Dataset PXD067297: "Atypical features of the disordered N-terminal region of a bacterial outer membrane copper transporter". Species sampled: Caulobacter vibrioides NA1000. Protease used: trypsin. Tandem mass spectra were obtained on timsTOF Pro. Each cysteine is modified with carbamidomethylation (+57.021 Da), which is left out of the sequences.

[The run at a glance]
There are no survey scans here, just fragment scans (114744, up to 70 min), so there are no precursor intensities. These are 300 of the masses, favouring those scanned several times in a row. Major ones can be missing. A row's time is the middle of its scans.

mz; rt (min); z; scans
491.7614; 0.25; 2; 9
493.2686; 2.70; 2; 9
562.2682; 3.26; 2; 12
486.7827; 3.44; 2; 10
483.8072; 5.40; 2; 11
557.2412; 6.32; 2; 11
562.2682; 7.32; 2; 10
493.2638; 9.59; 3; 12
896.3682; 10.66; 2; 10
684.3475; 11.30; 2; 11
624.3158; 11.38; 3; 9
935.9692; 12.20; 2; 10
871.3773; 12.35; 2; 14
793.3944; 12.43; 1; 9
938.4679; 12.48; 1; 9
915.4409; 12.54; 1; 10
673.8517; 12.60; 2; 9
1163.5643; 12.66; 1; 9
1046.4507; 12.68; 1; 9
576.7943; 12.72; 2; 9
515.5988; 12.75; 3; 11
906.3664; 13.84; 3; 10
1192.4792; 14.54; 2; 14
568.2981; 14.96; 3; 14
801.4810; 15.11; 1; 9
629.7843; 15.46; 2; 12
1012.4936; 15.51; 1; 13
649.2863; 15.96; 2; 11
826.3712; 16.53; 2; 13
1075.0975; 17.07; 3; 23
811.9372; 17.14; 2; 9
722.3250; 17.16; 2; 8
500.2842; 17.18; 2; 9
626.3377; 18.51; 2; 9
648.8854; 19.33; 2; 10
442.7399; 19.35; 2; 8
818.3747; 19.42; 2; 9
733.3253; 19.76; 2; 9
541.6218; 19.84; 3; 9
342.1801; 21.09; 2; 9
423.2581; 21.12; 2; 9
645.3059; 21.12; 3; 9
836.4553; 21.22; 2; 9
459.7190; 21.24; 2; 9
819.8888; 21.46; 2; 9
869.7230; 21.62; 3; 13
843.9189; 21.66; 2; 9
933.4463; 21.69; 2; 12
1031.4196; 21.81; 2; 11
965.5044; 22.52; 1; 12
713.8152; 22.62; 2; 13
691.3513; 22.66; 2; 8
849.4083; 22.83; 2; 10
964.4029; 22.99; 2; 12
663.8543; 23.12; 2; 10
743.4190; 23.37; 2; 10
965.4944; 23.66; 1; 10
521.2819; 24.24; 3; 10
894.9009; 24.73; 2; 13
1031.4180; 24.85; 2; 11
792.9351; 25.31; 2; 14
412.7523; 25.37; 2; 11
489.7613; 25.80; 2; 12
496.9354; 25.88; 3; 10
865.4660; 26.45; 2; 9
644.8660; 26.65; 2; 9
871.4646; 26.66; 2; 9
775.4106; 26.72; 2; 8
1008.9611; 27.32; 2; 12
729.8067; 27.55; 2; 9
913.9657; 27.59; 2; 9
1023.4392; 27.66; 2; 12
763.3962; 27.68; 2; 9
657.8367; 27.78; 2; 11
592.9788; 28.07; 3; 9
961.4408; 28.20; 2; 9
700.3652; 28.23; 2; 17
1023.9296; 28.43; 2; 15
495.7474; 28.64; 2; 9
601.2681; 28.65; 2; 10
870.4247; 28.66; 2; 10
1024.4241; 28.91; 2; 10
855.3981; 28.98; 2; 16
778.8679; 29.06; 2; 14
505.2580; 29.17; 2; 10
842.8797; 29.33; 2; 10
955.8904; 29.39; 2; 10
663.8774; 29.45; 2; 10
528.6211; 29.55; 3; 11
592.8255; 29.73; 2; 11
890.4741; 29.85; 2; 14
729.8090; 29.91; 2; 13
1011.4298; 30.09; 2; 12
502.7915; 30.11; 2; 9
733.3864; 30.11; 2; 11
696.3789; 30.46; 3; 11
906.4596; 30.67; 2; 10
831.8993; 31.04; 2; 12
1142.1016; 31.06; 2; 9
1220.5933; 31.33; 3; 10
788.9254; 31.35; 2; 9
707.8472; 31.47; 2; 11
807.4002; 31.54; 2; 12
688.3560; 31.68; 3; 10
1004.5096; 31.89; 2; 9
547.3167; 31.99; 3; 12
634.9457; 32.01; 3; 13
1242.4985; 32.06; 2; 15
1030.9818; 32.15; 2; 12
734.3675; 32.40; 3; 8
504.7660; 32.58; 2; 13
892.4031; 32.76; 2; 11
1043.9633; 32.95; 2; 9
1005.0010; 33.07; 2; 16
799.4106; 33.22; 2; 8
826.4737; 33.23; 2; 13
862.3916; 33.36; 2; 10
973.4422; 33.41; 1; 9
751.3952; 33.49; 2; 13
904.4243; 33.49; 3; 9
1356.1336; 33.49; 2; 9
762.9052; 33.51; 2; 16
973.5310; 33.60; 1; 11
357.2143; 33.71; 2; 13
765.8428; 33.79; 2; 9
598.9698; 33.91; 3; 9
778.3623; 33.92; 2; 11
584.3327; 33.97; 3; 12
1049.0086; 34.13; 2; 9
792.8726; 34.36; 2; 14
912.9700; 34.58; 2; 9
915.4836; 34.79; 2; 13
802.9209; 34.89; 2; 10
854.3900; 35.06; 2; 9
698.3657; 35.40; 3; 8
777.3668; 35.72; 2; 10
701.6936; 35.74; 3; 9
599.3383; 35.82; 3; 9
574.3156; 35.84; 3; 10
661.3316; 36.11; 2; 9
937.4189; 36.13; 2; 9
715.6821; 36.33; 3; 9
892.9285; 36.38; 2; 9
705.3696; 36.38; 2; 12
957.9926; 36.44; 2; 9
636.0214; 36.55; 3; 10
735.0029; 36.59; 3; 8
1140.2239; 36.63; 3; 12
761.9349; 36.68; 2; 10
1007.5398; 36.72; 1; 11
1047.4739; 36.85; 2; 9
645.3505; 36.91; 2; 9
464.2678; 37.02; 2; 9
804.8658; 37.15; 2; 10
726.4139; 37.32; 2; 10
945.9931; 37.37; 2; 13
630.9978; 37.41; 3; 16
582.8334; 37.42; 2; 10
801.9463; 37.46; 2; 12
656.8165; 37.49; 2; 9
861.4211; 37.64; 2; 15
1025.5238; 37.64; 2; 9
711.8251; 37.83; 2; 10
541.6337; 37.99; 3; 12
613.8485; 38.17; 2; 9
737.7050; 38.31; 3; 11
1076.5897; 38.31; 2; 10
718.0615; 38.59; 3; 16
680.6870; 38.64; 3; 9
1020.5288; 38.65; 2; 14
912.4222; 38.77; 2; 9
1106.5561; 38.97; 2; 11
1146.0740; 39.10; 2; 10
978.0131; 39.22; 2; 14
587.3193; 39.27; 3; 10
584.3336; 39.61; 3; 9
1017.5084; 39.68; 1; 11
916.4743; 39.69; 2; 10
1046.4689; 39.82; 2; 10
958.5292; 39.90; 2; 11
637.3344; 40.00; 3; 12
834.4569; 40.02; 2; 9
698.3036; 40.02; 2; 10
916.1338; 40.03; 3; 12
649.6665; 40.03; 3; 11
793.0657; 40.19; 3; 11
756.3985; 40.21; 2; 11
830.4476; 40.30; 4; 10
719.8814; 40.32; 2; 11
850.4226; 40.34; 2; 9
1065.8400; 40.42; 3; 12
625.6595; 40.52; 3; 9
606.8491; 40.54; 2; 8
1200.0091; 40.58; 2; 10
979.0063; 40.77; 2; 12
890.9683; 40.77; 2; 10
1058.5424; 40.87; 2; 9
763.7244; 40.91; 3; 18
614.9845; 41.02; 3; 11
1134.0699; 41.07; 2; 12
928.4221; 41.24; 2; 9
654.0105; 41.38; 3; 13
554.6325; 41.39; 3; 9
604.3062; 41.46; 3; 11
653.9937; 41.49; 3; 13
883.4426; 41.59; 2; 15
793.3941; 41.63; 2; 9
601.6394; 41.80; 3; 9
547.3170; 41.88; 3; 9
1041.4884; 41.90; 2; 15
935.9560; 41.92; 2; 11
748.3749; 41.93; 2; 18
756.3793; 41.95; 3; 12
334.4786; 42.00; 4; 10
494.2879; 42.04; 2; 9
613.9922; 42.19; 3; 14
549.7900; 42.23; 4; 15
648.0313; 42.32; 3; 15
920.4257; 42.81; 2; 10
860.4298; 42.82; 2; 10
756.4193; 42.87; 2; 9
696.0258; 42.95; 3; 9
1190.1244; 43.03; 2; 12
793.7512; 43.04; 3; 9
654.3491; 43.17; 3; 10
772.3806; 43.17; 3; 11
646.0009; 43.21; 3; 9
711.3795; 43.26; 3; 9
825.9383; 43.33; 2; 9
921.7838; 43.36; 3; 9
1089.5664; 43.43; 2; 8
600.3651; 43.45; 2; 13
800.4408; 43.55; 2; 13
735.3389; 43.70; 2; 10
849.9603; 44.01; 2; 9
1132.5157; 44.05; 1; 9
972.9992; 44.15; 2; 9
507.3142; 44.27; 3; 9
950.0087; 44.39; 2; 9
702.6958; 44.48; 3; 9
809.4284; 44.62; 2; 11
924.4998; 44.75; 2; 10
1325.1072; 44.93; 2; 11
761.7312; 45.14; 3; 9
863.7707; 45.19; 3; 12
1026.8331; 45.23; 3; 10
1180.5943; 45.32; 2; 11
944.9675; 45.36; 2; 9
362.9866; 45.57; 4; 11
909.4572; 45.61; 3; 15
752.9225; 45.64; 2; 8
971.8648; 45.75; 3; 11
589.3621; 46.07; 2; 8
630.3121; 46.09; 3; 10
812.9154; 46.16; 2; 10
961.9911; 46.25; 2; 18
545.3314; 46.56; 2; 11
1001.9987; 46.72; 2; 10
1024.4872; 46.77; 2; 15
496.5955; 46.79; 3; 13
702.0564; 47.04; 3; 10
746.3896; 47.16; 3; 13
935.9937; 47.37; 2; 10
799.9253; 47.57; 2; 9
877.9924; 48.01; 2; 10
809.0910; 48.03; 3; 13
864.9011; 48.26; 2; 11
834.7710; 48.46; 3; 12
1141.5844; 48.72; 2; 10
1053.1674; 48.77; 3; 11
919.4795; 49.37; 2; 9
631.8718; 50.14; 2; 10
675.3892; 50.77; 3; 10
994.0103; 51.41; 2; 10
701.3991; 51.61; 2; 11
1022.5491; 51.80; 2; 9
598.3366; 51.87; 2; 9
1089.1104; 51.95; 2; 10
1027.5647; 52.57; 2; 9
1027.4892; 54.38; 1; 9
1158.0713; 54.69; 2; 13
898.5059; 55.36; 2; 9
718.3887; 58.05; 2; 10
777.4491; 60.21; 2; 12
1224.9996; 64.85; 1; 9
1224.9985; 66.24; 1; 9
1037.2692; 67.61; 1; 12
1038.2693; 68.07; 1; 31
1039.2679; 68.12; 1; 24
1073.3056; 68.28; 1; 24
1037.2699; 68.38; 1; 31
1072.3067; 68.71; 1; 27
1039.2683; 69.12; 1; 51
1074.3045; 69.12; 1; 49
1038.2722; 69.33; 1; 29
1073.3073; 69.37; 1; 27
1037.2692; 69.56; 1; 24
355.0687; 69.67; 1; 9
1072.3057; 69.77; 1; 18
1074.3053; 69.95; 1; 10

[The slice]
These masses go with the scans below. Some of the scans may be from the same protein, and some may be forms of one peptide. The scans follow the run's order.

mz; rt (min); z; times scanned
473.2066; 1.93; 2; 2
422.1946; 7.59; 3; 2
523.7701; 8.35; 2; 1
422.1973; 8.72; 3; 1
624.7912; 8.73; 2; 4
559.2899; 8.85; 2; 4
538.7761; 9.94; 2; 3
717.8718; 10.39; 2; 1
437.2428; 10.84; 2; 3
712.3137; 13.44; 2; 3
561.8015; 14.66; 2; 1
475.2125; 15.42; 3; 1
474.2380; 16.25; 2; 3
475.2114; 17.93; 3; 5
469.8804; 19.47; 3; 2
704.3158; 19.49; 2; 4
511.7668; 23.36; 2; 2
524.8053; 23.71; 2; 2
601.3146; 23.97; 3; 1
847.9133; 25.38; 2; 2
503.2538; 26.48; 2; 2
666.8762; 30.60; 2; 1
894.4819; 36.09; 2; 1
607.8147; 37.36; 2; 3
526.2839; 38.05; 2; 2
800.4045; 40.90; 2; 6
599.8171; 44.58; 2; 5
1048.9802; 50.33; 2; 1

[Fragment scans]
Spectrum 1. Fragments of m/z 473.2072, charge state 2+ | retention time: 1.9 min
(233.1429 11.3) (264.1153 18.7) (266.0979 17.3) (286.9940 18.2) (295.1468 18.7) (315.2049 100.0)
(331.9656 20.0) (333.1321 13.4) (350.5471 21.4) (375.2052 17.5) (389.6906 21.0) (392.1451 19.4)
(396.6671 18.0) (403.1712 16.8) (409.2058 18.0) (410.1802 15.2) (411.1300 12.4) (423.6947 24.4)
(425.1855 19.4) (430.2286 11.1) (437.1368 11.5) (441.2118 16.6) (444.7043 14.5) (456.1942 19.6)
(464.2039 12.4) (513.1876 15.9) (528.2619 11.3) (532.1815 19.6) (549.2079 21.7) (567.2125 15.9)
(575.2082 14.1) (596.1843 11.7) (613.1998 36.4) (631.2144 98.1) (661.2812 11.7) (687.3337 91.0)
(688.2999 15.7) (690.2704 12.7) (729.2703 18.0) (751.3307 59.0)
Peak assignments: 315.2049 -> y3; 430.2286 -> y4; 437.1368 -> int(SM[Oxidation]SD); 441.2118 -> precursor-CH4SO++; 444.7043 -> y8++; 464.2039 -> precursor-H2O++; 613.1998 -> b6-H2O; 631.2144 -> b6; 687.3337 -> y7-CH4SO; 751.3307 -> y7
Sequences that fit:
  GHSM[Oxidation]SDPAK - confident
Source protein: Pyruvate dehydrogenase E1 component subunit alpha (pdhA, A0A0H3C8U6)

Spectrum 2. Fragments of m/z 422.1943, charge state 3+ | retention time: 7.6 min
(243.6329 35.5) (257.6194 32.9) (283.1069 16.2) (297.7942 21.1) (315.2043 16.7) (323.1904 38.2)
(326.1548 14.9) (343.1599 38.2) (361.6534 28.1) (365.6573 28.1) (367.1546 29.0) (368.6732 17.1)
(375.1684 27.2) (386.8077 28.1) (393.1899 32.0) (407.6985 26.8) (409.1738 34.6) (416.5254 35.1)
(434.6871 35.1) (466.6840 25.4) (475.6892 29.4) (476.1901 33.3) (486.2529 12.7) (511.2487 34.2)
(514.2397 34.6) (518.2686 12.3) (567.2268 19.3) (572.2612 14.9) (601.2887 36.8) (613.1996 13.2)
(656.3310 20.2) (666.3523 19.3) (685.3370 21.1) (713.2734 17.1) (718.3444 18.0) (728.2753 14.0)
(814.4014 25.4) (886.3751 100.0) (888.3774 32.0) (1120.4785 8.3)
Peak assignments: 315.2043 -> y3; 365.6573 -> b6-H2O++; 409.1738 -> b7-H2O++; 416.5254 -> precursor-NH3+++; 466.6840 -> b8-H2O++; 475.6892 -> b8++; 476.1901 -> b8++ iso1; 601.2887 -> b5; 886.3751 -> b8-CH4SO; 888.3774 -> y8
Sequences that fit:
  YRGHSM[Oxidation]SDPAK - likely
Source protein: Pyruvate dehydrogenase E1 component subunit alpha (pdhA, A0A0H3C8U6), if the peptide is right

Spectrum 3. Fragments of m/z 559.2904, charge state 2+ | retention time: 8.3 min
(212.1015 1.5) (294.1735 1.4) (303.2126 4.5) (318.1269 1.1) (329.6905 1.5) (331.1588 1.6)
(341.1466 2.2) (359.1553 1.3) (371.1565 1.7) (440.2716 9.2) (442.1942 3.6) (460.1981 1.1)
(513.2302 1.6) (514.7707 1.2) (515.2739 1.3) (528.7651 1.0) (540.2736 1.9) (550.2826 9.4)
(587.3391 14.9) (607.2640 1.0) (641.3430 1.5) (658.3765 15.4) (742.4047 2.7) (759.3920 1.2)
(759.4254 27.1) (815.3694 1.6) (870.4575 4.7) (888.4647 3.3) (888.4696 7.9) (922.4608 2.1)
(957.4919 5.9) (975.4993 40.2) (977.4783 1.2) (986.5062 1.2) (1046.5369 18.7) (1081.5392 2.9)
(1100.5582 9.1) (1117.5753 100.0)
Peak assignments: 212.1015 -> b3-H2O; 303.2126 -> y2; 318.1269 -> int(SET); 329.6905 -> y5++; 331.1588 -> a4; 341.1466 -> b4-H2O; 359.1553 -> b4; 440.2716 -> y3; 442.1942 -> b5-H2O; 460.1981 -> b5; 513.2302 -> b6-H2O; 514.7707 -> y9-H2O++; 515.2739 -> y9-H2O++ iso1; 550.2826 -> precursor-H2O++; 587.3391 -> y4; 641.3430 -> y5-NH3; 658.3765 -> y5; 742.4047 -> y6-NH3; 759.4254 -> y6; 815.3694 -> b8; 870.4575 -> y7-H2O; 888.4696 -> y7; 957.4919 -> y8-H2O; 975.4993 -> y8; 1046.5369 -> y9; 1117.5753 -> precursor
Sequences that fit:
  AASETAFHKR - confident
Source protein: Pyruvate dehydrogenase E1 component subunit alpha (pdhA, A0A0H3C8U6)

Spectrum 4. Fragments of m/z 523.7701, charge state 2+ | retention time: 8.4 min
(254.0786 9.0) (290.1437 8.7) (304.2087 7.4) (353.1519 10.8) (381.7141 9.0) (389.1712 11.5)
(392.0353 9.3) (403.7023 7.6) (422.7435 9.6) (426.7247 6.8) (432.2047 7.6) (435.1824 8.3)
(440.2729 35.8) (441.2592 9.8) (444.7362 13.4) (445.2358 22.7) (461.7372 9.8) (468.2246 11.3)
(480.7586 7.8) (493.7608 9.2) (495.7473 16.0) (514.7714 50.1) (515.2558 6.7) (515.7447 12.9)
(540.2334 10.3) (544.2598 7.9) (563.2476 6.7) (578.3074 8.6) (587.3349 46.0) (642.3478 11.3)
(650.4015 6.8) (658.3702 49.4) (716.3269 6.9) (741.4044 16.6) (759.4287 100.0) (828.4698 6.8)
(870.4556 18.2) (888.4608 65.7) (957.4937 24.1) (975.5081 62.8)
Compared with scan 3, this peptide measures about 71.04 Da lighter. The peaks in common include that scan's y3, y4, y5, y6, y7 and y8.
Peak assignments: 389.1712 -> b4; 440.2729 -> y3; 444.7362 -> y7++; 514.7714 -> precursor-H2O++; 515.2558 -> precursor-NH3++; 587.3349 -> y4; 658.3702 -> y5; 741.4044 -> y6-H2O; 759.4287 -> y6; 870.4556 -> y7-H2O; 888.4608 -> y7; 957.4937 -> y8-H2O; 975.5081 -> y8
Sequences that fit:
  ASETAFHKR - confident
Source protein: Pyruvate dehydrogenase E1 component subunit alpha (pdhA, A0A0H3C8U6)

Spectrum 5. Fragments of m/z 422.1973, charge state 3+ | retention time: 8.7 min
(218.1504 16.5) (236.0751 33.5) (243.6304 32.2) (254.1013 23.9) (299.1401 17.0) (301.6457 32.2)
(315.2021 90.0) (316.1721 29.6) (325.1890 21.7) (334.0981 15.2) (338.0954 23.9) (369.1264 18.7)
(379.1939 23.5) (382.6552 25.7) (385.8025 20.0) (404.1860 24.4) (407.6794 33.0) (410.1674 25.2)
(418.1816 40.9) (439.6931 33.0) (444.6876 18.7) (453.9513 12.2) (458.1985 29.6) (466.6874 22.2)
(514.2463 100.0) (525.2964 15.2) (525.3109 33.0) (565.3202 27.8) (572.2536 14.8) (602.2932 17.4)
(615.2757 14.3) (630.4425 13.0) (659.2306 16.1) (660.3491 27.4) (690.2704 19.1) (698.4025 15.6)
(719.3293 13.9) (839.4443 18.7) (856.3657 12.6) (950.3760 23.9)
Peak assignments: 218.1504 -> y2; 315.2021 -> y3; 418.1816 -> b7++; 466.6874 -> b8-H2O++; 514.2463 -> b4; 950.3760 -> b8
Sequences that fit:
  YRGHSM[Oxidation]SDPAK - probable
Source protein: Pyruvate dehydrogenase E1 component subunit alpha (pdhA, A0A0H3C8U6)

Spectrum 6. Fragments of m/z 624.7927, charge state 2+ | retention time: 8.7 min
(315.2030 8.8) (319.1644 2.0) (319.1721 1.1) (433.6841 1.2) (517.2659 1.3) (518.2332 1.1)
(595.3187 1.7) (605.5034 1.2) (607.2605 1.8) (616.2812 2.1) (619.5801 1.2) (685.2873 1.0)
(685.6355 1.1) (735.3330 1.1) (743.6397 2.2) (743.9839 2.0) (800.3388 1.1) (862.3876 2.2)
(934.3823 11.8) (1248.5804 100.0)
Peak assignments: 315.2030 -> y3; 517.2659 -> y5; 616.2812 -> precursor-NH3++; 735.3330 -> y7; 934.3823 -> b8; 1248.5804 -> precursor
Sequences that fit:
  YRGHSMSDPAK - probable
Source protein: Pyruvate dehydrogenase E1 component subunit alpha (pdhA, A0A0H3C8U6)

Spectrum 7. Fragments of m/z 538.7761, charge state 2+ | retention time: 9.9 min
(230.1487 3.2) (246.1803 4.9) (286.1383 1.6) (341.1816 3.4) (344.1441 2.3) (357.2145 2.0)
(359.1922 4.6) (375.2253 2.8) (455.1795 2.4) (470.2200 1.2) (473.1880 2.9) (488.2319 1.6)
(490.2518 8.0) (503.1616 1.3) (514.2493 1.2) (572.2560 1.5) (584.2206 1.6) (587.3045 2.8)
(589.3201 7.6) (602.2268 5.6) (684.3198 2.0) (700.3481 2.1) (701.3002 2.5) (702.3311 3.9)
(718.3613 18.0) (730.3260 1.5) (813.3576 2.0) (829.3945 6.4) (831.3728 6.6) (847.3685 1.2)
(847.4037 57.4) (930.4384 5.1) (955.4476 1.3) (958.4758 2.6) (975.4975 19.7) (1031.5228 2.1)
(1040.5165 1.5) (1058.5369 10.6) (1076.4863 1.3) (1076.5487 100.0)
Peak assignments: 230.1487 -> b2; 246.1803 -> y2; 341.1816 -> b3-H2O; 344.1441 -> int(EVD); 357.2145 -> y3-H2O; 359.1922 -> b3; 375.2253 -> y3; 470.2200 -> b4-H2O; 473.1880 -> int(EEVD); 488.2319 -> b4; 490.2518 -> y4; 587.3045 -> b5; 589.3201 -> y5; 684.3198 -> b6-H2O; 700.3481 -> y6-H2O; 702.3311 -> b6; 718.3613 -> y6; 813.3576 -> b7-H2O; 829.3945 -> y7-H2O; 831.3728 -> b7; 847.4037 -> y7; 930.4384 -> b8; 958.4758 -> y8-NH3; 975.4975 -> y8; 1076.5487 -> precursor
Sequences that fit:
  TKEEVDEVK - confident
Source protein: Pyruvate dehydrogenase E1 component subunit alpha (pdhA, A0A0H3C8U6)

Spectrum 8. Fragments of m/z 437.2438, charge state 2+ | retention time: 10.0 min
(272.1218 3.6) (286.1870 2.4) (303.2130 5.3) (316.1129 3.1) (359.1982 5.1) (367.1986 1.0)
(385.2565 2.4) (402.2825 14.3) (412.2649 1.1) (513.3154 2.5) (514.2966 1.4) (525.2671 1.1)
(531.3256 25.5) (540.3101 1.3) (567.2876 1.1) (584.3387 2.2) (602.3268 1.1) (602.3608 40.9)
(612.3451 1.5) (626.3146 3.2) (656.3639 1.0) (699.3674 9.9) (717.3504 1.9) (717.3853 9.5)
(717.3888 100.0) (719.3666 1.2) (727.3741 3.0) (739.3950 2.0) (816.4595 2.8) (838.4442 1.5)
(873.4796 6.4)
Peak assignments: 272.1218 -> b3; 286.1870 -> y2-NH3; 303.2130 -> y2; 316.1129 -> int(DAE); 359.1982 -> y6++; 385.2565 -> y3-NH3; 402.2825 -> y3; 513.3154 -> y4-H2O; 514.2966 -> y4-NH3; 531.3256 -> y4; 602.3608 -> y5; 699.3674 -> b7; 717.3888 -> y6; 816.4595 -> y7; 873.4796 -> precursor
Sequences that fit:
  GVDAEVKR - confident
Source protein: Pyruvate dehydrogenase E1 component subunit alpha (pdhA, A0A0H3C8U6)

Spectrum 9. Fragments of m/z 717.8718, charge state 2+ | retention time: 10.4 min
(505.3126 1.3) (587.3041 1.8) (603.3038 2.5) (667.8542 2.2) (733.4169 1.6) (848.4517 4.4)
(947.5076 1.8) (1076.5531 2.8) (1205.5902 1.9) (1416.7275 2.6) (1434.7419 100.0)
Compared with scan 7, this peptide measures about 358.19 Da heavier. The peaks in common include scan 7's b5. Moved by the same mass: that scan's y3 to 733.4169 (y6 here), y4 to 848.4517 (y7 here), y5 to 947.5076 (y8 here), y6 to 1076.5531 (y9 here), y7 to 1205.5902 (y10 here).
Peak assignments: 505.3126 -> y4; 587.3041 -> b5; 603.3038 -> y10++; 733.4169 -> y6; 848.4517 -> y7; 947.5076 -> y8; 1076.5531 -> y9; 1205.5902 -> y10; 1434.7419 -> precursor
Sequences that fit:
  TKEEVDEVKTTR - probable
Source protein: Pyruvate dehydrogenase E1 component subunit alpha (pdhA, A0A0H3C8U6)

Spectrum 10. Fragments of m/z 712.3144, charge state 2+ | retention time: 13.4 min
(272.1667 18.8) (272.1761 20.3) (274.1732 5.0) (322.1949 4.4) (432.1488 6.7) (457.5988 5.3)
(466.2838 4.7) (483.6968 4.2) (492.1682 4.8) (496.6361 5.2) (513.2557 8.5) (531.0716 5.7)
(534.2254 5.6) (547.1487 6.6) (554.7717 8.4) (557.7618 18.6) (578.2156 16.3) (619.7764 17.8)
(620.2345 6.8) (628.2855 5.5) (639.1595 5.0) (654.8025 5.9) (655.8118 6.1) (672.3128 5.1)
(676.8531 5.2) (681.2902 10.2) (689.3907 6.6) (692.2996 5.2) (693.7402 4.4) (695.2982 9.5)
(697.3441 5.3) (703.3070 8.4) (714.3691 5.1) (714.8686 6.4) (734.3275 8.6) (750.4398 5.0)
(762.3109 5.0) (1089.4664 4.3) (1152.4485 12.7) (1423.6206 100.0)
Peak assignments: 272.1761 -> y2; 534.2254 -> y4; 557.7618 -> y10++; 578.2156 -> b5; 654.8025 -> y12++; 703.3070 -> precursor-H2O++; 1152.4485 -> b11; 1423.6206 -> precursor
Sequences that fit:
  DHGHMLAAGM[Oxidation]DPR - probable
Source protein: Pyruvate dehydrogenase E1 component subunit alpha (pdhA, A0A0H3C8U6)

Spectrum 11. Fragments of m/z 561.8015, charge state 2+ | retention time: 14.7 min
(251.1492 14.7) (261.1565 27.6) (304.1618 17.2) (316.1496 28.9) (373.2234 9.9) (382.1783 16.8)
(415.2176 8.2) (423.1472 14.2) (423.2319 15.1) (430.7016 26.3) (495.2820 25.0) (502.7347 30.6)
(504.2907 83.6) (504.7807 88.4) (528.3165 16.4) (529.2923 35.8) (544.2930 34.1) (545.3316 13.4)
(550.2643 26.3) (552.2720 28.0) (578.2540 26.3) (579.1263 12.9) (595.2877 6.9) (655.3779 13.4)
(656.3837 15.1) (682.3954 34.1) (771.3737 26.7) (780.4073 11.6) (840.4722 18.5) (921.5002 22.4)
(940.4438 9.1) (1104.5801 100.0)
Peak assignments: 304.1618 -> y2; 495.2820 -> y8-H2O++; 504.2907 -> y8++; 528.3165 -> y4-NH3; 545.3316 -> y4; 578.2540 -> b5; 682.3954 -> y5; 780.4073 -> y6-NH3
Sequences that fit:
  DPIDHIKER - probable
Source protein: Pyruvate dehydrogenase E1 component subunit alpha (pdhA, A0A0H3C8U6)

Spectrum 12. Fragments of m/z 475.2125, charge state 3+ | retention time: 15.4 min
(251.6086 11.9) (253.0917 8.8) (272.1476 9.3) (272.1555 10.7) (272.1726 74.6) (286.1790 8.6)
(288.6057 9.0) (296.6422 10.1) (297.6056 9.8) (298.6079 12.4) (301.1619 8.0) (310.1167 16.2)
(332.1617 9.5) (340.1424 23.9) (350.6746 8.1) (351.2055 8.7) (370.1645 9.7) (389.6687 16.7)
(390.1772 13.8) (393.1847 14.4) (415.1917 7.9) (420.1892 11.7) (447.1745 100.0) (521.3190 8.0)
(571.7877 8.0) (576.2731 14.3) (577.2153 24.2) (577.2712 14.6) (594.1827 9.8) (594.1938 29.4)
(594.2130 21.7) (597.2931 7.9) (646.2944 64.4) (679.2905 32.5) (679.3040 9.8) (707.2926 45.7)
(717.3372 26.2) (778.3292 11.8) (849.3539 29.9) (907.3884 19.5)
Peak assignments: 253.0917 -> b2; 272.1726 -> y2; 288.6057 -> b5-H2O++; 297.6056 -> b5++; 310.1167 -> b3; 332.1617 -> int(M[Oxidation]LA); 389.6687 -> b7++; 447.1745 -> b4; 577.2712 -> y11-H2O++; 594.2130 -> b5; 646.2944 -> y6; 707.2926 -> b6; 717.3372 -> y7; 778.3292 -> b7; 849.3539 -> b8
Sequences that fit:
  DHGHM[Oxidation]LAAGMDPR - confident
Source protein: Pyruvate dehydrogenase E1 component subunit alpha (pdhA, A0A0H3C8U6)

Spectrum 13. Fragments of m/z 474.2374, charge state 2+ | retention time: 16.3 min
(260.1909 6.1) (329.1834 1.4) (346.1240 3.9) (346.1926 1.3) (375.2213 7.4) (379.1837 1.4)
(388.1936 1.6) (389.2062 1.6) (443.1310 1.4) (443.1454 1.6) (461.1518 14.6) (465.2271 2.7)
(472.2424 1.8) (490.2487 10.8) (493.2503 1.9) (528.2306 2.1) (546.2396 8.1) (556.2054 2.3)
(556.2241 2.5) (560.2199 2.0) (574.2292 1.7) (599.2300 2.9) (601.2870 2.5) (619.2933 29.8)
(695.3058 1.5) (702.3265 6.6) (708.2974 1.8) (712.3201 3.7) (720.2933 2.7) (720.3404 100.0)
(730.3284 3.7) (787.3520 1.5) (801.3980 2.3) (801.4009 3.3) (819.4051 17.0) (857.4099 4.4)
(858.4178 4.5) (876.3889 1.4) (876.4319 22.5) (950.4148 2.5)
Peak assignments: 329.1834 -> b4; 346.1240 -> int(TED); 375.2213 -> y3; 461.1518 -> int(TEDD); 465.2271 -> precursor-H2O++; 472.2424 -> y4-H2O; 490.2487 -> y4; 601.2870 -> y5-H2O; 619.2933 -> y5; 702.3265 -> y6-H2O; 720.3404 -> y6; 801.3980 -> y7-H2O; 819.4051 -> y7; 858.4178 -> y8-H2O; 876.4319 -> y8
Sequences that fit:
  AGVTEDDLK - confident
Source protein: Pyruvate dehydrogenase E1 component subunit alpha (pdhA, A0A0H3C8U6)

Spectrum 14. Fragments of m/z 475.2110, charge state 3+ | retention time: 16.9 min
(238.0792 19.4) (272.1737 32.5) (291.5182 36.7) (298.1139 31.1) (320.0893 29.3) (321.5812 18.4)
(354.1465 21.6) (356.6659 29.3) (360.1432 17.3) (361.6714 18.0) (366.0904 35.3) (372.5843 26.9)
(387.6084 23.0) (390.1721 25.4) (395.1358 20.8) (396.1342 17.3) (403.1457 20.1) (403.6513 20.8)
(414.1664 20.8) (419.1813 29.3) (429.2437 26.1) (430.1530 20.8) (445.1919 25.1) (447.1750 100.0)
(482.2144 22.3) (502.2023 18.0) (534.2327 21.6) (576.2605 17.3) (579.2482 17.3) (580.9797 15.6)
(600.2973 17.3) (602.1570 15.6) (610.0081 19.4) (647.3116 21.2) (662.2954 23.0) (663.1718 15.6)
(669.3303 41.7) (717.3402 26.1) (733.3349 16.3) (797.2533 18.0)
Peak assignments: 272.1737 -> y2; 419.1813 -> a4; 447.1750 -> b4; 534.2327 -> y4; 662.2954 -> y6; 669.3303 -> y7-CH4SO; 733.3349 -> y7
Sequences that fit:
  DHGHMLAAGM[Oxidation]DPR - probable
Source protein: Pyruvate dehydrogenase E1 component subunit alpha (pdhA, A0A0H3C8U6)

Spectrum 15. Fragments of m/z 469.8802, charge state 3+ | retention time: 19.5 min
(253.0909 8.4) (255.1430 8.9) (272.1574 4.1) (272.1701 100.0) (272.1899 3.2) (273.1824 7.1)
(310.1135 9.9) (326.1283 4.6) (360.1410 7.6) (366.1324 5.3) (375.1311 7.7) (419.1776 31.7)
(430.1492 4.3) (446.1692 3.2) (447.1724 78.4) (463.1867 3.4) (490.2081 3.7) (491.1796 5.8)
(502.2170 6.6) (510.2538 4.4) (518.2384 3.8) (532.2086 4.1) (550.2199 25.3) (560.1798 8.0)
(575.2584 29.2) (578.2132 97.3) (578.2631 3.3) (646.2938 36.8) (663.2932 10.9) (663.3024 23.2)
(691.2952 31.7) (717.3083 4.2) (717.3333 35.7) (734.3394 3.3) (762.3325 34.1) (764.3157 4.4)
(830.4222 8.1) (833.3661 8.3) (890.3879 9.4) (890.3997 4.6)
Compared with scan 14, the neutral mass is about 15.99 Da lighter. Shared peaks include scan 14's b4 and y2. Moved by the same mass: that scan's y4 to 518.2384, y6 to 646.2938, y7 to 717.3333.
Peak assignments: 253.0909 -> b2; 255.1430 -> y2-NH3; 272.1701 -> y2; 310.1135 -> b3; 326.1283 -> int(GHM); 375.1311 -> int(AGMD); 419.1776 -> a4; 447.1724 -> b4; 463.1867 -> int(HGHM); 502.2170 -> b10-H2O++; 518.2384 -> y4; 550.2199 -> a5; 575.2584 -> y5; 578.2132 -> b5; 578.2631 -> y11++; 646.2938 -> y6; 663.3024 -> a6; 691.2952 -> b6; 717.3333 -> y7; 734.3394 -> a7; 762.3325 -> b7; 830.4222 -> y8; 833.3661 -> b8; 890.3879 -> b9
Sequences that fit:
  DHGHMLAAGMDPR - confident
Source protein: Pyruvate dehydrogenase E1 component subunit alpha (pdhA, A0A0H3C8U6)

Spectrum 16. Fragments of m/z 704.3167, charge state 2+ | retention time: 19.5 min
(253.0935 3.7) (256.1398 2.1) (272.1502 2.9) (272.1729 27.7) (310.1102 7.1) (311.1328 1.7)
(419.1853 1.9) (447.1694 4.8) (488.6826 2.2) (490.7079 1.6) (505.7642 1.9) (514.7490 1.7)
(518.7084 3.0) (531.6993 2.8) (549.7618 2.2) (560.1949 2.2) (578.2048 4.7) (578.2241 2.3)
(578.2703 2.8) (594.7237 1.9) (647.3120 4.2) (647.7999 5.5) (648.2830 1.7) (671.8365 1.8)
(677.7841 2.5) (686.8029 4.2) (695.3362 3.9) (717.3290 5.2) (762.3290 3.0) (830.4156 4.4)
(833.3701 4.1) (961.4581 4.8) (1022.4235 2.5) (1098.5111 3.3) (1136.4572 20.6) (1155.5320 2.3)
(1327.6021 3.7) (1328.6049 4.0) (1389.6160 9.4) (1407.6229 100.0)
Same neutral mass as scan 15, in a different charge state and at about the same time. Recurring here: that scan's b4, b5, b7, b8, y2, y7, y8 and y11++.
Peak assignments: 253.0935 -> b2; 272.1729 -> y2; 310.1102 -> b3; 447.1694 -> b4; 549.7618 -> y10++; 560.1949 -> b5-H2O; 578.2048 -> b5; 578.2703 -> y11++; 717.3290 -> y7; 762.3290 -> b7; 830.4156 -> y8; 833.3701 -> b8; 961.4581 -> y9; 1098.5111 -> y10; 1136.4572 -> b11; 1155.5320 -> y11; 1407.6229 -> precursor
Sequences that fit:
  DHGHMLAAGMDPR - confident
Source protein: Pyruvate dehydrogenase E1 component subunit alpha (pdhA, A0A0H3C8U6)

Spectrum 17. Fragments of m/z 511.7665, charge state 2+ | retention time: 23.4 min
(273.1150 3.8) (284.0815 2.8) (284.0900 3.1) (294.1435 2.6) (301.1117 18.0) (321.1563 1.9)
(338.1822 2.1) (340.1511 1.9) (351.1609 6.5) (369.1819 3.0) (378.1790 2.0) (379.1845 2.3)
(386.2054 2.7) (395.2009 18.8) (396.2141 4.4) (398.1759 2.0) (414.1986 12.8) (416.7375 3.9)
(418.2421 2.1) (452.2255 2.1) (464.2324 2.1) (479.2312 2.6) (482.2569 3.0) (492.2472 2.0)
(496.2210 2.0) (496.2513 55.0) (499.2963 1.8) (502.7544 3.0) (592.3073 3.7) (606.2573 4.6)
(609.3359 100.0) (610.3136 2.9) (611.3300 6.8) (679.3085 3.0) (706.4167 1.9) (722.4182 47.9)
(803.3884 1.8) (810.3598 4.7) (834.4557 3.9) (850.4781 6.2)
Peak assignments: 284.0900 -> b3-NH3; 301.1117 -> b3; 321.1563 -> y2-NH3; 338.1822 -> y2; 378.1790 -> y3-NH3; 386.2054 -> a4; 395.2009 -> y3; 414.1986 -> b4; 416.7375 -> y7-H2O++; 496.2513 -> y4; 592.3073 -> y5-NH3; 609.3359 -> y5; 610.3136 -> b6-H2O; 722.4182 -> y6; 850.4781 -> y7
Sequences that fit:
  GDQIITGYR - confident
Source protein: Pyruvate dehydrogenase E1 component subunit alpha (pdhA, A0A0H3C8U6)

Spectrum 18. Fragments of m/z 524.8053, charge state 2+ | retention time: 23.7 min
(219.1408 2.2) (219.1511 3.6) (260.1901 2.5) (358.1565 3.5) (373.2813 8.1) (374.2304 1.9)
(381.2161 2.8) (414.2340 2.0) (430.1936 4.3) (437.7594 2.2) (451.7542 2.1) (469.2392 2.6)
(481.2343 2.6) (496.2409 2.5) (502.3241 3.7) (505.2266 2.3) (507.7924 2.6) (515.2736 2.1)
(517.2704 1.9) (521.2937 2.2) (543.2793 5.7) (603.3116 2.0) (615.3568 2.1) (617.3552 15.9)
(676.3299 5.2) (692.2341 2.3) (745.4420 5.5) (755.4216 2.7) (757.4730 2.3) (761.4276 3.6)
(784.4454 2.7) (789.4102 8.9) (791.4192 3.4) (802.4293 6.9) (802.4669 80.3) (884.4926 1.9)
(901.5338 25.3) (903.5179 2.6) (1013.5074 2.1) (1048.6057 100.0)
Peak assignments: 219.1511 -> a2; 373.2813 -> y3; 430.1936 -> int(GKDE); 451.7542 -> b8++; 502.3241 -> y4; 617.3552 -> y5; 676.3299 -> b6; 745.4420 -> y6; 789.4102 -> b7; 802.4669 -> y7; 884.4926 -> b8-H2O; 901.5338 -> y8; 1048.6057 -> precursor
Sequences that fit:
  FVGKDELLK - confident
Source protein: Pyruvate dehydrogenase E1 component subunit alpha (pdhA, A0A0H3C8U6)

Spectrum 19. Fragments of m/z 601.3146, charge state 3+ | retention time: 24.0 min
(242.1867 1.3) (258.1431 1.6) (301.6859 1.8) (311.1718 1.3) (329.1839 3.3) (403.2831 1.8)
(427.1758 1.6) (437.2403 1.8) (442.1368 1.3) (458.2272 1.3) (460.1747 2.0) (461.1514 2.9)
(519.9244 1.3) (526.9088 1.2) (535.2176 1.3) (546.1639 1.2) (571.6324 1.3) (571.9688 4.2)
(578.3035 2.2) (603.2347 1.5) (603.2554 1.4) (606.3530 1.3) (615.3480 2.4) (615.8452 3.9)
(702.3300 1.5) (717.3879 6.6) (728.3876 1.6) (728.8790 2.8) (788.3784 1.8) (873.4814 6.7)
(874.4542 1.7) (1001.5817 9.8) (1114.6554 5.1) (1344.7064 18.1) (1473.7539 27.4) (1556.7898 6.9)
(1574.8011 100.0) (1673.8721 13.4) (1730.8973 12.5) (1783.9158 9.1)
Against scan 13, the neutral mass is about 854.46 Da heavier. Shared peaks include that scan's b4. Moved by the same mass: scan 13's y4 to 1344.7064 (y12 here), y5 to 1473.7539 (y13 here), y6 to 1574.8011 (y14 here), y7 to 1673.8721 (y15 here), y8 to 1730.8973 (y16 here).
Peak assignments: 242.1867 -> int(LK); 258.1431 -> int(GVT); 301.6859 -> y5++; 311.1718 -> b4-H2O; 329.1839 -> b4; 437.2403 -> y8++; 458.2272 -> b5; 461.1514 -> int(TEDD); 615.3480 -> y11++; 717.3879 -> y6; 728.3876 -> y13-H2O++; 728.8790 -> y13-NH3++; 873.4814 -> y8; 1001.5817 -> y9; 1114.6554 -> y10; 1344.7064 -> y12; 1473.7539 -> y13; 1556.7898 -> y14-H2O; 1574.8011 -> y14; 1673.8721 -> y15; 1730.8973 -> y16
Sequences that fit:
  AGVTEDDLKGVDAEVKR - confident
Source protein: Pyruvate dehydrogenase E1 component subunit alpha (pdhA, A0A0H3C8U6)

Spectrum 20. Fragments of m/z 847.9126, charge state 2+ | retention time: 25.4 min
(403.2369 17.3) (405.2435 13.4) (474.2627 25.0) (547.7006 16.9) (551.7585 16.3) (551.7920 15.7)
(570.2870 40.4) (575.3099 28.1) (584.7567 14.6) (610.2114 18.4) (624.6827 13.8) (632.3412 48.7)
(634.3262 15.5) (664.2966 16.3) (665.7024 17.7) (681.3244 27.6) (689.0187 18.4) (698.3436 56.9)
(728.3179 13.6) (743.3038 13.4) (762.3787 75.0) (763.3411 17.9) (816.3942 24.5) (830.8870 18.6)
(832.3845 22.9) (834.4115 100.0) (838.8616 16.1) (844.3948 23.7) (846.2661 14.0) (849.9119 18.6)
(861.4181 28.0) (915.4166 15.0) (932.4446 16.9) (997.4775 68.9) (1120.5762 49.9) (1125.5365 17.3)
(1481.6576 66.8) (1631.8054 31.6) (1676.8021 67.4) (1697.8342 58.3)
Peak assignments: 403.2369 -> y3; 474.2627 -> y4; 570.2870 -> b5; 575.3099 -> y5; 632.3412 -> y6; 681.3244 -> b6-NH3; 698.3436 -> b6; 816.3942 -> y8-H2O; 834.4115 -> y8; 844.3948 -> b7-NH3; 861.4181 -> b7; 915.4166 -> b8-NH3; 932.4446 -> b8; 997.4775 -> y9; 1125.5365 -> y10
Sequences that fit:
  VIENNQYAMGTAVER - confident
Source protein: Pyruvate dehydrogenase E1 component subunit alpha (pdhA, A0A0H3C8U6)

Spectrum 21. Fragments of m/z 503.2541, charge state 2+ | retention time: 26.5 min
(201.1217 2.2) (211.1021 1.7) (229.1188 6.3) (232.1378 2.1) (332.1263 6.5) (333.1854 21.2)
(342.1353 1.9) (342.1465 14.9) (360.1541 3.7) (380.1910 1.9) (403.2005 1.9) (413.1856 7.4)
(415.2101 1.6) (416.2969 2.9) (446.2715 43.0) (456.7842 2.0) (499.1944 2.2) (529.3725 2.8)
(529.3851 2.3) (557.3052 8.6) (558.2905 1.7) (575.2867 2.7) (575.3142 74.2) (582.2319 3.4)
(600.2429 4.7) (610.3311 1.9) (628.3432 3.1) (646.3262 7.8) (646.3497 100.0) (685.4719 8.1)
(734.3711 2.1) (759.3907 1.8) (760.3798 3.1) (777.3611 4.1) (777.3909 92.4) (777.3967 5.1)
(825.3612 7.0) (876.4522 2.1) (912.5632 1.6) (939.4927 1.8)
Peak assignments: 201.1217 -> a2; 229.1188 -> b2; 232.1378 -> y2; 332.1263 -> int(MAE); 333.1854 -> y3; 342.1465 -> b3-H2O; 360.1541 -> b3; 380.1910 -> y7-H2O++; 413.1856 -> b4-H2O; 446.2715 -> y4; 557.3052 -> y5-H2O; 558.2905 -> y5-NH3; 575.3142 -> y5; 628.3432 -> y6-H2O; 646.3497 -> y6; 759.3907 -> y7-H2O; 760.3798 -> y7-NH3; 777.3909 -> y7; 876.4522 -> y8
Sequences that fit:
  EVMAELTGR - confident
Source protein: Pyruvate dehydrogenase E1 component subunit alpha (pdhA, A0A0H3C8U6)

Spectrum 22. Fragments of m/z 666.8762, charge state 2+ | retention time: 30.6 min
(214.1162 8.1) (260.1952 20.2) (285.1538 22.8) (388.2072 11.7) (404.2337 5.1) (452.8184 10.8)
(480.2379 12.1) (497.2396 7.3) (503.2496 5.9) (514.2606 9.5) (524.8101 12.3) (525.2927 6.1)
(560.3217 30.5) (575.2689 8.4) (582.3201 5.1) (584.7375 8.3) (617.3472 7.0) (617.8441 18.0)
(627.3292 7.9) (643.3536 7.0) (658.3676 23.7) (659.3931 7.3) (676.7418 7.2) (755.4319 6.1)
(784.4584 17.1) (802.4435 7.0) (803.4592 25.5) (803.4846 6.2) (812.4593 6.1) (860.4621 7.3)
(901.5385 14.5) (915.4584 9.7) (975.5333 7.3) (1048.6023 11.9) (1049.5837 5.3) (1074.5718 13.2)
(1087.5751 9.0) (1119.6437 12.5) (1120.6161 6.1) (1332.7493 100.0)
Peak assignments: 214.1162 -> b2; 260.1952 -> y2; 285.1538 -> b3; 514.2606 -> b5-NH3; 524.8101 -> y9++; 560.3217 -> y10++; 617.3472 -> y5; 658.3676 -> precursor-NH3++; 784.4584 -> y7-H2O; 901.5385 -> y8; 1048.6023 -> y9; 1119.6437 -> y10; 1332.7493 -> precursor
Sequences that fit:
  VNAFVGKDELLK - likely
Source protein: Pyruvate dehydrogenase E1 component subunit alpha (pdhA, A0A0H3C8U6), if the peptide is right

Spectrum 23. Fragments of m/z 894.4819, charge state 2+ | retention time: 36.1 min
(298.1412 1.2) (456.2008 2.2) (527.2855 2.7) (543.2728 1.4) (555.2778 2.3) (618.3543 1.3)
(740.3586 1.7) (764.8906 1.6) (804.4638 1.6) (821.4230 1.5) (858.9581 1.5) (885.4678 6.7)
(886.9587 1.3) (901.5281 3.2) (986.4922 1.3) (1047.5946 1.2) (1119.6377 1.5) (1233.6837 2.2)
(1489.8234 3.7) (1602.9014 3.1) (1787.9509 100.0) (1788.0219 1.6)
Peak assignments: 298.1412 -> b3; 456.2008 -> b5; 527.2855 -> a6; 555.2778 -> b6; 740.3586 -> b8; 764.8906 -> b15++; 821.4230 -> b16++; 858.9581 -> y16++; 885.4678 -> precursor-H2O++; 901.5281 -> y8; 986.4922 -> b10; 1119.6377 -> y10; 1233.6837 -> y11; 1787.9509 -> precursor
Sequences that fit:
  APETGVNAFVGKDELLK - confident
Source protein: Pyruvate dehydrogenase E1 component subunit alpha (pdhA, A0A0H3C8U6)

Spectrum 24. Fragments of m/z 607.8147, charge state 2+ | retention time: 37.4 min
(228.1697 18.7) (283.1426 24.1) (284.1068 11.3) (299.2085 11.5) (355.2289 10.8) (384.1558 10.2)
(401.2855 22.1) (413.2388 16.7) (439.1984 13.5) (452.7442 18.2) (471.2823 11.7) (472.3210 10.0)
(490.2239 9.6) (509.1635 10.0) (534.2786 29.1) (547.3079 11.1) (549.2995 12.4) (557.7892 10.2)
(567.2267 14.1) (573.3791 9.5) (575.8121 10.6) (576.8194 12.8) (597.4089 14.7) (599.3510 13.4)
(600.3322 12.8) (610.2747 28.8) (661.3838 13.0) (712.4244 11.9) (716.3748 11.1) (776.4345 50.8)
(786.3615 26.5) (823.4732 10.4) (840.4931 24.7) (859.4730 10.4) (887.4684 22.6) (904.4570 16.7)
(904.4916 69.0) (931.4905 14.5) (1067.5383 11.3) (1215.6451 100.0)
Peak assignments: 283.1426 -> a2; 401.2855 -> y3; 439.1984 -> b3; 452.7442 -> y7++; 534.2786 -> y8++; 575.8121 -> precursor-CH4SO++; 597.4089 -> y5-CH4SO; 776.4345 -> y6; 840.4931 -> y7-CH4SO; 887.4684 -> y7-NH3; 904.4916 -> y7; 1067.5383 -> y8
Sequences that fit:
  FYQDM[Oxidation]LLIR - confident
Source protein: Pyruvate dehydrogenase E1 component subunit alpha (pdhA, A0A0H3C8U6)

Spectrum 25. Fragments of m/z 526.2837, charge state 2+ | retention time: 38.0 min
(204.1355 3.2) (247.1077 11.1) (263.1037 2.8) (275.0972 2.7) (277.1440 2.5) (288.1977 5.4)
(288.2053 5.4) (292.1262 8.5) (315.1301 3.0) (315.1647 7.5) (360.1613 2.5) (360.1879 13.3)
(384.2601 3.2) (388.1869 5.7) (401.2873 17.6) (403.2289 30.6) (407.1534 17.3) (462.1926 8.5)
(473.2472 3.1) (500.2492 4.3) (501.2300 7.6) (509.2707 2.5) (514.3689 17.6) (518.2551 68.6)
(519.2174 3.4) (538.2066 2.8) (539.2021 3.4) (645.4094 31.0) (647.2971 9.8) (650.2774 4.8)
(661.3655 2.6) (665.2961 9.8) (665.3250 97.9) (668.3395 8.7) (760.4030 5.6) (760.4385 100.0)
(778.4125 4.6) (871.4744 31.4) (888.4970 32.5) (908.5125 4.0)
Peak assignments: 275.0972 -> b2-NH3; 288.2053 -> y2; 292.1262 -> b2; 360.1613 -> int(DML); 384.2601 -> y3-NH3; 401.2873 -> y3; 407.1534 -> b3; 514.3689 -> y4; 538.2066 -> b4; 645.4094 -> y5; 760.4385 -> y6; 871.4744 -> y7-NH3; 888.4970 -> y7
Sequences that fit:
  YQDMLLIR - confident
Source protein: Pyruvate dehydrogenase E1 component subunit alpha (pdhA, A0A0H3C8U6)

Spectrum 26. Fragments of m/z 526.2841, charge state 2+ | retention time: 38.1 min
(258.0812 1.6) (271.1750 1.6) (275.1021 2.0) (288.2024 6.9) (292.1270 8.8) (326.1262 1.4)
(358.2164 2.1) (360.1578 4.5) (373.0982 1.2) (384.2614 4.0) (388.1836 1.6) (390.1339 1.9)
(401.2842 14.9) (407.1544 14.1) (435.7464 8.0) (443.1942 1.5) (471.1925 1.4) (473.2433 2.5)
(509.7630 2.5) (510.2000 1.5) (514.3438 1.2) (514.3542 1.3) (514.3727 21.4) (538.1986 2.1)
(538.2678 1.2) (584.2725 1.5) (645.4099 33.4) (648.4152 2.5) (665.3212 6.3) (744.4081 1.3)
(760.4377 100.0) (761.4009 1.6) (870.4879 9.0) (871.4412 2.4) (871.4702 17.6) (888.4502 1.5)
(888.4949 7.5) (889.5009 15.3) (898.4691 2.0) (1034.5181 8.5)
Same precursor as scan 25 and at about the same time. The peaks in common include that scan's b3, b4, y2, y3, y4, y5, y6 and y7.
Peak assignments: 271.1750 -> y2-NH3; 275.1021 -> b2-NH3; 288.2024 -> y2; 292.1270 -> b2; 358.2164 -> int(MLL); 360.1578 -> int(DML); 384.2614 -> y3-NH3; 390.1339 -> b3-NH3; 401.2842 -> y3; 407.1544 -> b3; 435.7464 -> y7-H2O++; 473.2433 -> int(DMLL); 510.2000 -> a4; 514.3727 -> y4; 538.1986 -> b4; 645.4099 -> y5; 760.4377 -> y6; 870.4879 -> y7-H2O; 871.4702 -> y7-NH3; 888.4949 -> y7
Sequences that fit:
  YQDMLLIR - confident
Source protein: Pyruvate dehydrogenase E1 component subunit alpha (pdhA, A0A0H3C8U6)

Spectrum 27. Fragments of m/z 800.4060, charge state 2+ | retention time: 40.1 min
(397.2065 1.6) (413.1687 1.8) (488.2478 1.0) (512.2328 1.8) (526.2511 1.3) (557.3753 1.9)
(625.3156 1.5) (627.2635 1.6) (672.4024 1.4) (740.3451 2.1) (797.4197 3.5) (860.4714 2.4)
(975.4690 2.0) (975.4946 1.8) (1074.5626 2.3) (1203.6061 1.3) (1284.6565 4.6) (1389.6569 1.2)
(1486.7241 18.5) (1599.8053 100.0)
Peak assignments: 397.2065 -> b4; 413.1687 -> int(PGEE); 488.2478 -> y9++; 512.2328 -> int(PGEEV); 526.2511 -> b5; 557.3753 -> y5; 625.3156 -> b6; 627.2635 -> int(PGEEVD); 672.4024 -> y6; 740.3451 -> b7; 860.4714 -> y8; 975.4946 -> y9; 1074.5626 -> y10; 1203.6061 -> y11; 1389.6569 -> y13; 1486.7241 -> y14; 1599.8053 -> precursor
Sequences that fit:
  IPGEEVDGMDVIAVR - confident
Source protein: Pyruvate dehydrogenase E1 component subunit alpha (pdhA, A0A0H3C8U6)

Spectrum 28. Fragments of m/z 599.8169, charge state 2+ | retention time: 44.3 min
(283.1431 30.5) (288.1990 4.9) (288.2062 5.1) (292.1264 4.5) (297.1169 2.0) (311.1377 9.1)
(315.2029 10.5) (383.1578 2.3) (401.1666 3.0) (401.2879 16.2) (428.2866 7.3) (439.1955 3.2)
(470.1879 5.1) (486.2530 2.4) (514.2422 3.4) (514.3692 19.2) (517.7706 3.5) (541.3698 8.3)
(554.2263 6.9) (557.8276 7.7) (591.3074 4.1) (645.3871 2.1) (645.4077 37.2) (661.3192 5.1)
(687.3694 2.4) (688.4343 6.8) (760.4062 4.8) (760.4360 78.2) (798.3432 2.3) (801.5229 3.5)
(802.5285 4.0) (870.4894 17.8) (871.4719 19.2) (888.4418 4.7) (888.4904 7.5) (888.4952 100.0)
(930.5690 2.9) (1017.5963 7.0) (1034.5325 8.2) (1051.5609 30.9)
Compared with scan 24, this peptide measures about 16.00 Da lighter. Shared peaks include that scan's b3 and y3. Shifted by that mass: that scan's y6 to 760.4360, y7 to 888.4952, y8 to 1051.5609.
Peak assignments: 283.1431 -> a2; 288.2062 -> y2; 292.1264 -> int(YQ); 311.1377 -> b2; 401.2879 -> y3; 439.1955 -> b3; 514.3692 -> y4; 517.7706 -> y8-NH3++; 554.2263 -> b4; 591.3074 -> precursor-NH3++; 645.4077 -> y5; 760.4360 -> y6; 798.3432 -> b6; 870.4894 -> y7-H2O; 871.4719 -> y7-NH3; 888.4952 -> y7; 1034.5325 -> y8-NH3; 1051.5609 -> y8
Sequences that fit:
  FYQDMLLIR - confident
Source protein: Pyruvate dehydrogenase E1 component subunit alpha (pdhA, A0A0H3C8U6)

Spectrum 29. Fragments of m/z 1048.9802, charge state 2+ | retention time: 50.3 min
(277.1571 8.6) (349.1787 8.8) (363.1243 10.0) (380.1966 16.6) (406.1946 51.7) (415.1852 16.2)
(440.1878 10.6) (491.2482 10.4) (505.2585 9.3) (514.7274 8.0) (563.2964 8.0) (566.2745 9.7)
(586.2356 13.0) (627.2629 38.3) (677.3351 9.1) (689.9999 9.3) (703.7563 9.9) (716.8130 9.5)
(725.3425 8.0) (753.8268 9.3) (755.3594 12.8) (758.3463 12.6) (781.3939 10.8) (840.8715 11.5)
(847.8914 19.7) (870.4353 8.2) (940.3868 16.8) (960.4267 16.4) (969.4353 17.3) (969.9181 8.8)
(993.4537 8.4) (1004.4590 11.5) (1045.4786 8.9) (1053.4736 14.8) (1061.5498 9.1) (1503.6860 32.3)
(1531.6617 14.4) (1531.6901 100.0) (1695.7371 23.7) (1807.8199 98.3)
Peak assignments: 277.1571 -> int(LY); 406.1946 -> int(ELY); 415.1852 -> b4; 491.2482 -> int(DVYL); 566.2745 -> y5; 627.2629 -> b6; 940.3868 -> b9; 1053.4736 -> b10; 1503.6860 -> a14; 1531.6901 -> b14; 1807.8199 -> b16
Sequences that fit:
  TSPEPDPSELYTDVYLEAA - probable
Source protein: Pyruvate dehydrogenase E1 component subunit alpha (pdhA, A0A0H3C8U6)

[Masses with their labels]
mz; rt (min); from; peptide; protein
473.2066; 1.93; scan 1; GHSM[Oxidation]SDPAK; pdhA
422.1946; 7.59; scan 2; YRGHSM[Oxidation]SDPAK (uncertain); pdhA, if the peptide is right
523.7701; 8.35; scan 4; ASETAFHKR; pdhA
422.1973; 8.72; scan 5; YRGHSM[Oxidation]SDPAK; pdhA
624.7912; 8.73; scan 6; YRGHSMSDPAK; pdhA
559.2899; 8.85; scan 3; AASETAFHKR; pdhA
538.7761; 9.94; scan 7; TKEEVDEVK; pdhA
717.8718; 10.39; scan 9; TKEEVDEVKTTR; pdhA
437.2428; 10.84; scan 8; GVDAEVKR; pdhA
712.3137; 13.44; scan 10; DHGHMLAAGM[Oxidation]DPR; pdhA
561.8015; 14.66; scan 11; DPIDHIKER; pdhA
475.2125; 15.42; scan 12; DHGHM[Oxidation]LAAGMDPR; pdhA
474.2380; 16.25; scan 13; AGVTEDDLK; pdhA
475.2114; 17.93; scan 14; DHGHMLAAGM[Oxidation]DPR; pdhA
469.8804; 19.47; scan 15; DHGHMLAAGMDPR; pdhA
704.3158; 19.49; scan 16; DHGHMLAAGMDPR; pdhA
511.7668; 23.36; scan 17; GDQIITGYR; pdhA
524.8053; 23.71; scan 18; FVGKDELLK; pdhA
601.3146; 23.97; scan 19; AGVTEDDLKGVDAEVKR; pdhA
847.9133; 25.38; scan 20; VIENNQYAMGTAVER; pdhA
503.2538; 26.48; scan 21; EVMAELTGR; pdhA
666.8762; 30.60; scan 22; VNAFVGKDELLK (uncertain); pdhA, if the peptide is right
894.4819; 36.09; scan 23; APETGVNAFVGKDELLK; pdhA
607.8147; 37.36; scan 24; FYQDM[Oxidation]LLIR; pdhA
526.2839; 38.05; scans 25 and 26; YQDMLLIR; pdhA
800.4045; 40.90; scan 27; IPGEEVDGMDVIAVR; pdhA
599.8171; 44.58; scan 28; FYQDMLLIR; pdhA
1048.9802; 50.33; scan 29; TSPEPDPSELYTDVYLEAA; pdhA

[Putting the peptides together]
- Scans 1, 3, 4, 5, 6, 7, 8, 9, 10, 11, 12, 13, 14, 15, 16, 17, 18, 19, 20, 21, 23, 24, 25, 26, 27, 28 and 29: 20 peptides of Pyruvate dehydrogenase E1 component subunit alpha (pdhA, A0A0H3C8U6). These scans cover residues 14-39, 78-108, 190-214, 220-234, 260-270, 273-293, 297-313 and 324-342 of its 343 residues. Scans 2 and 22 may belong here too.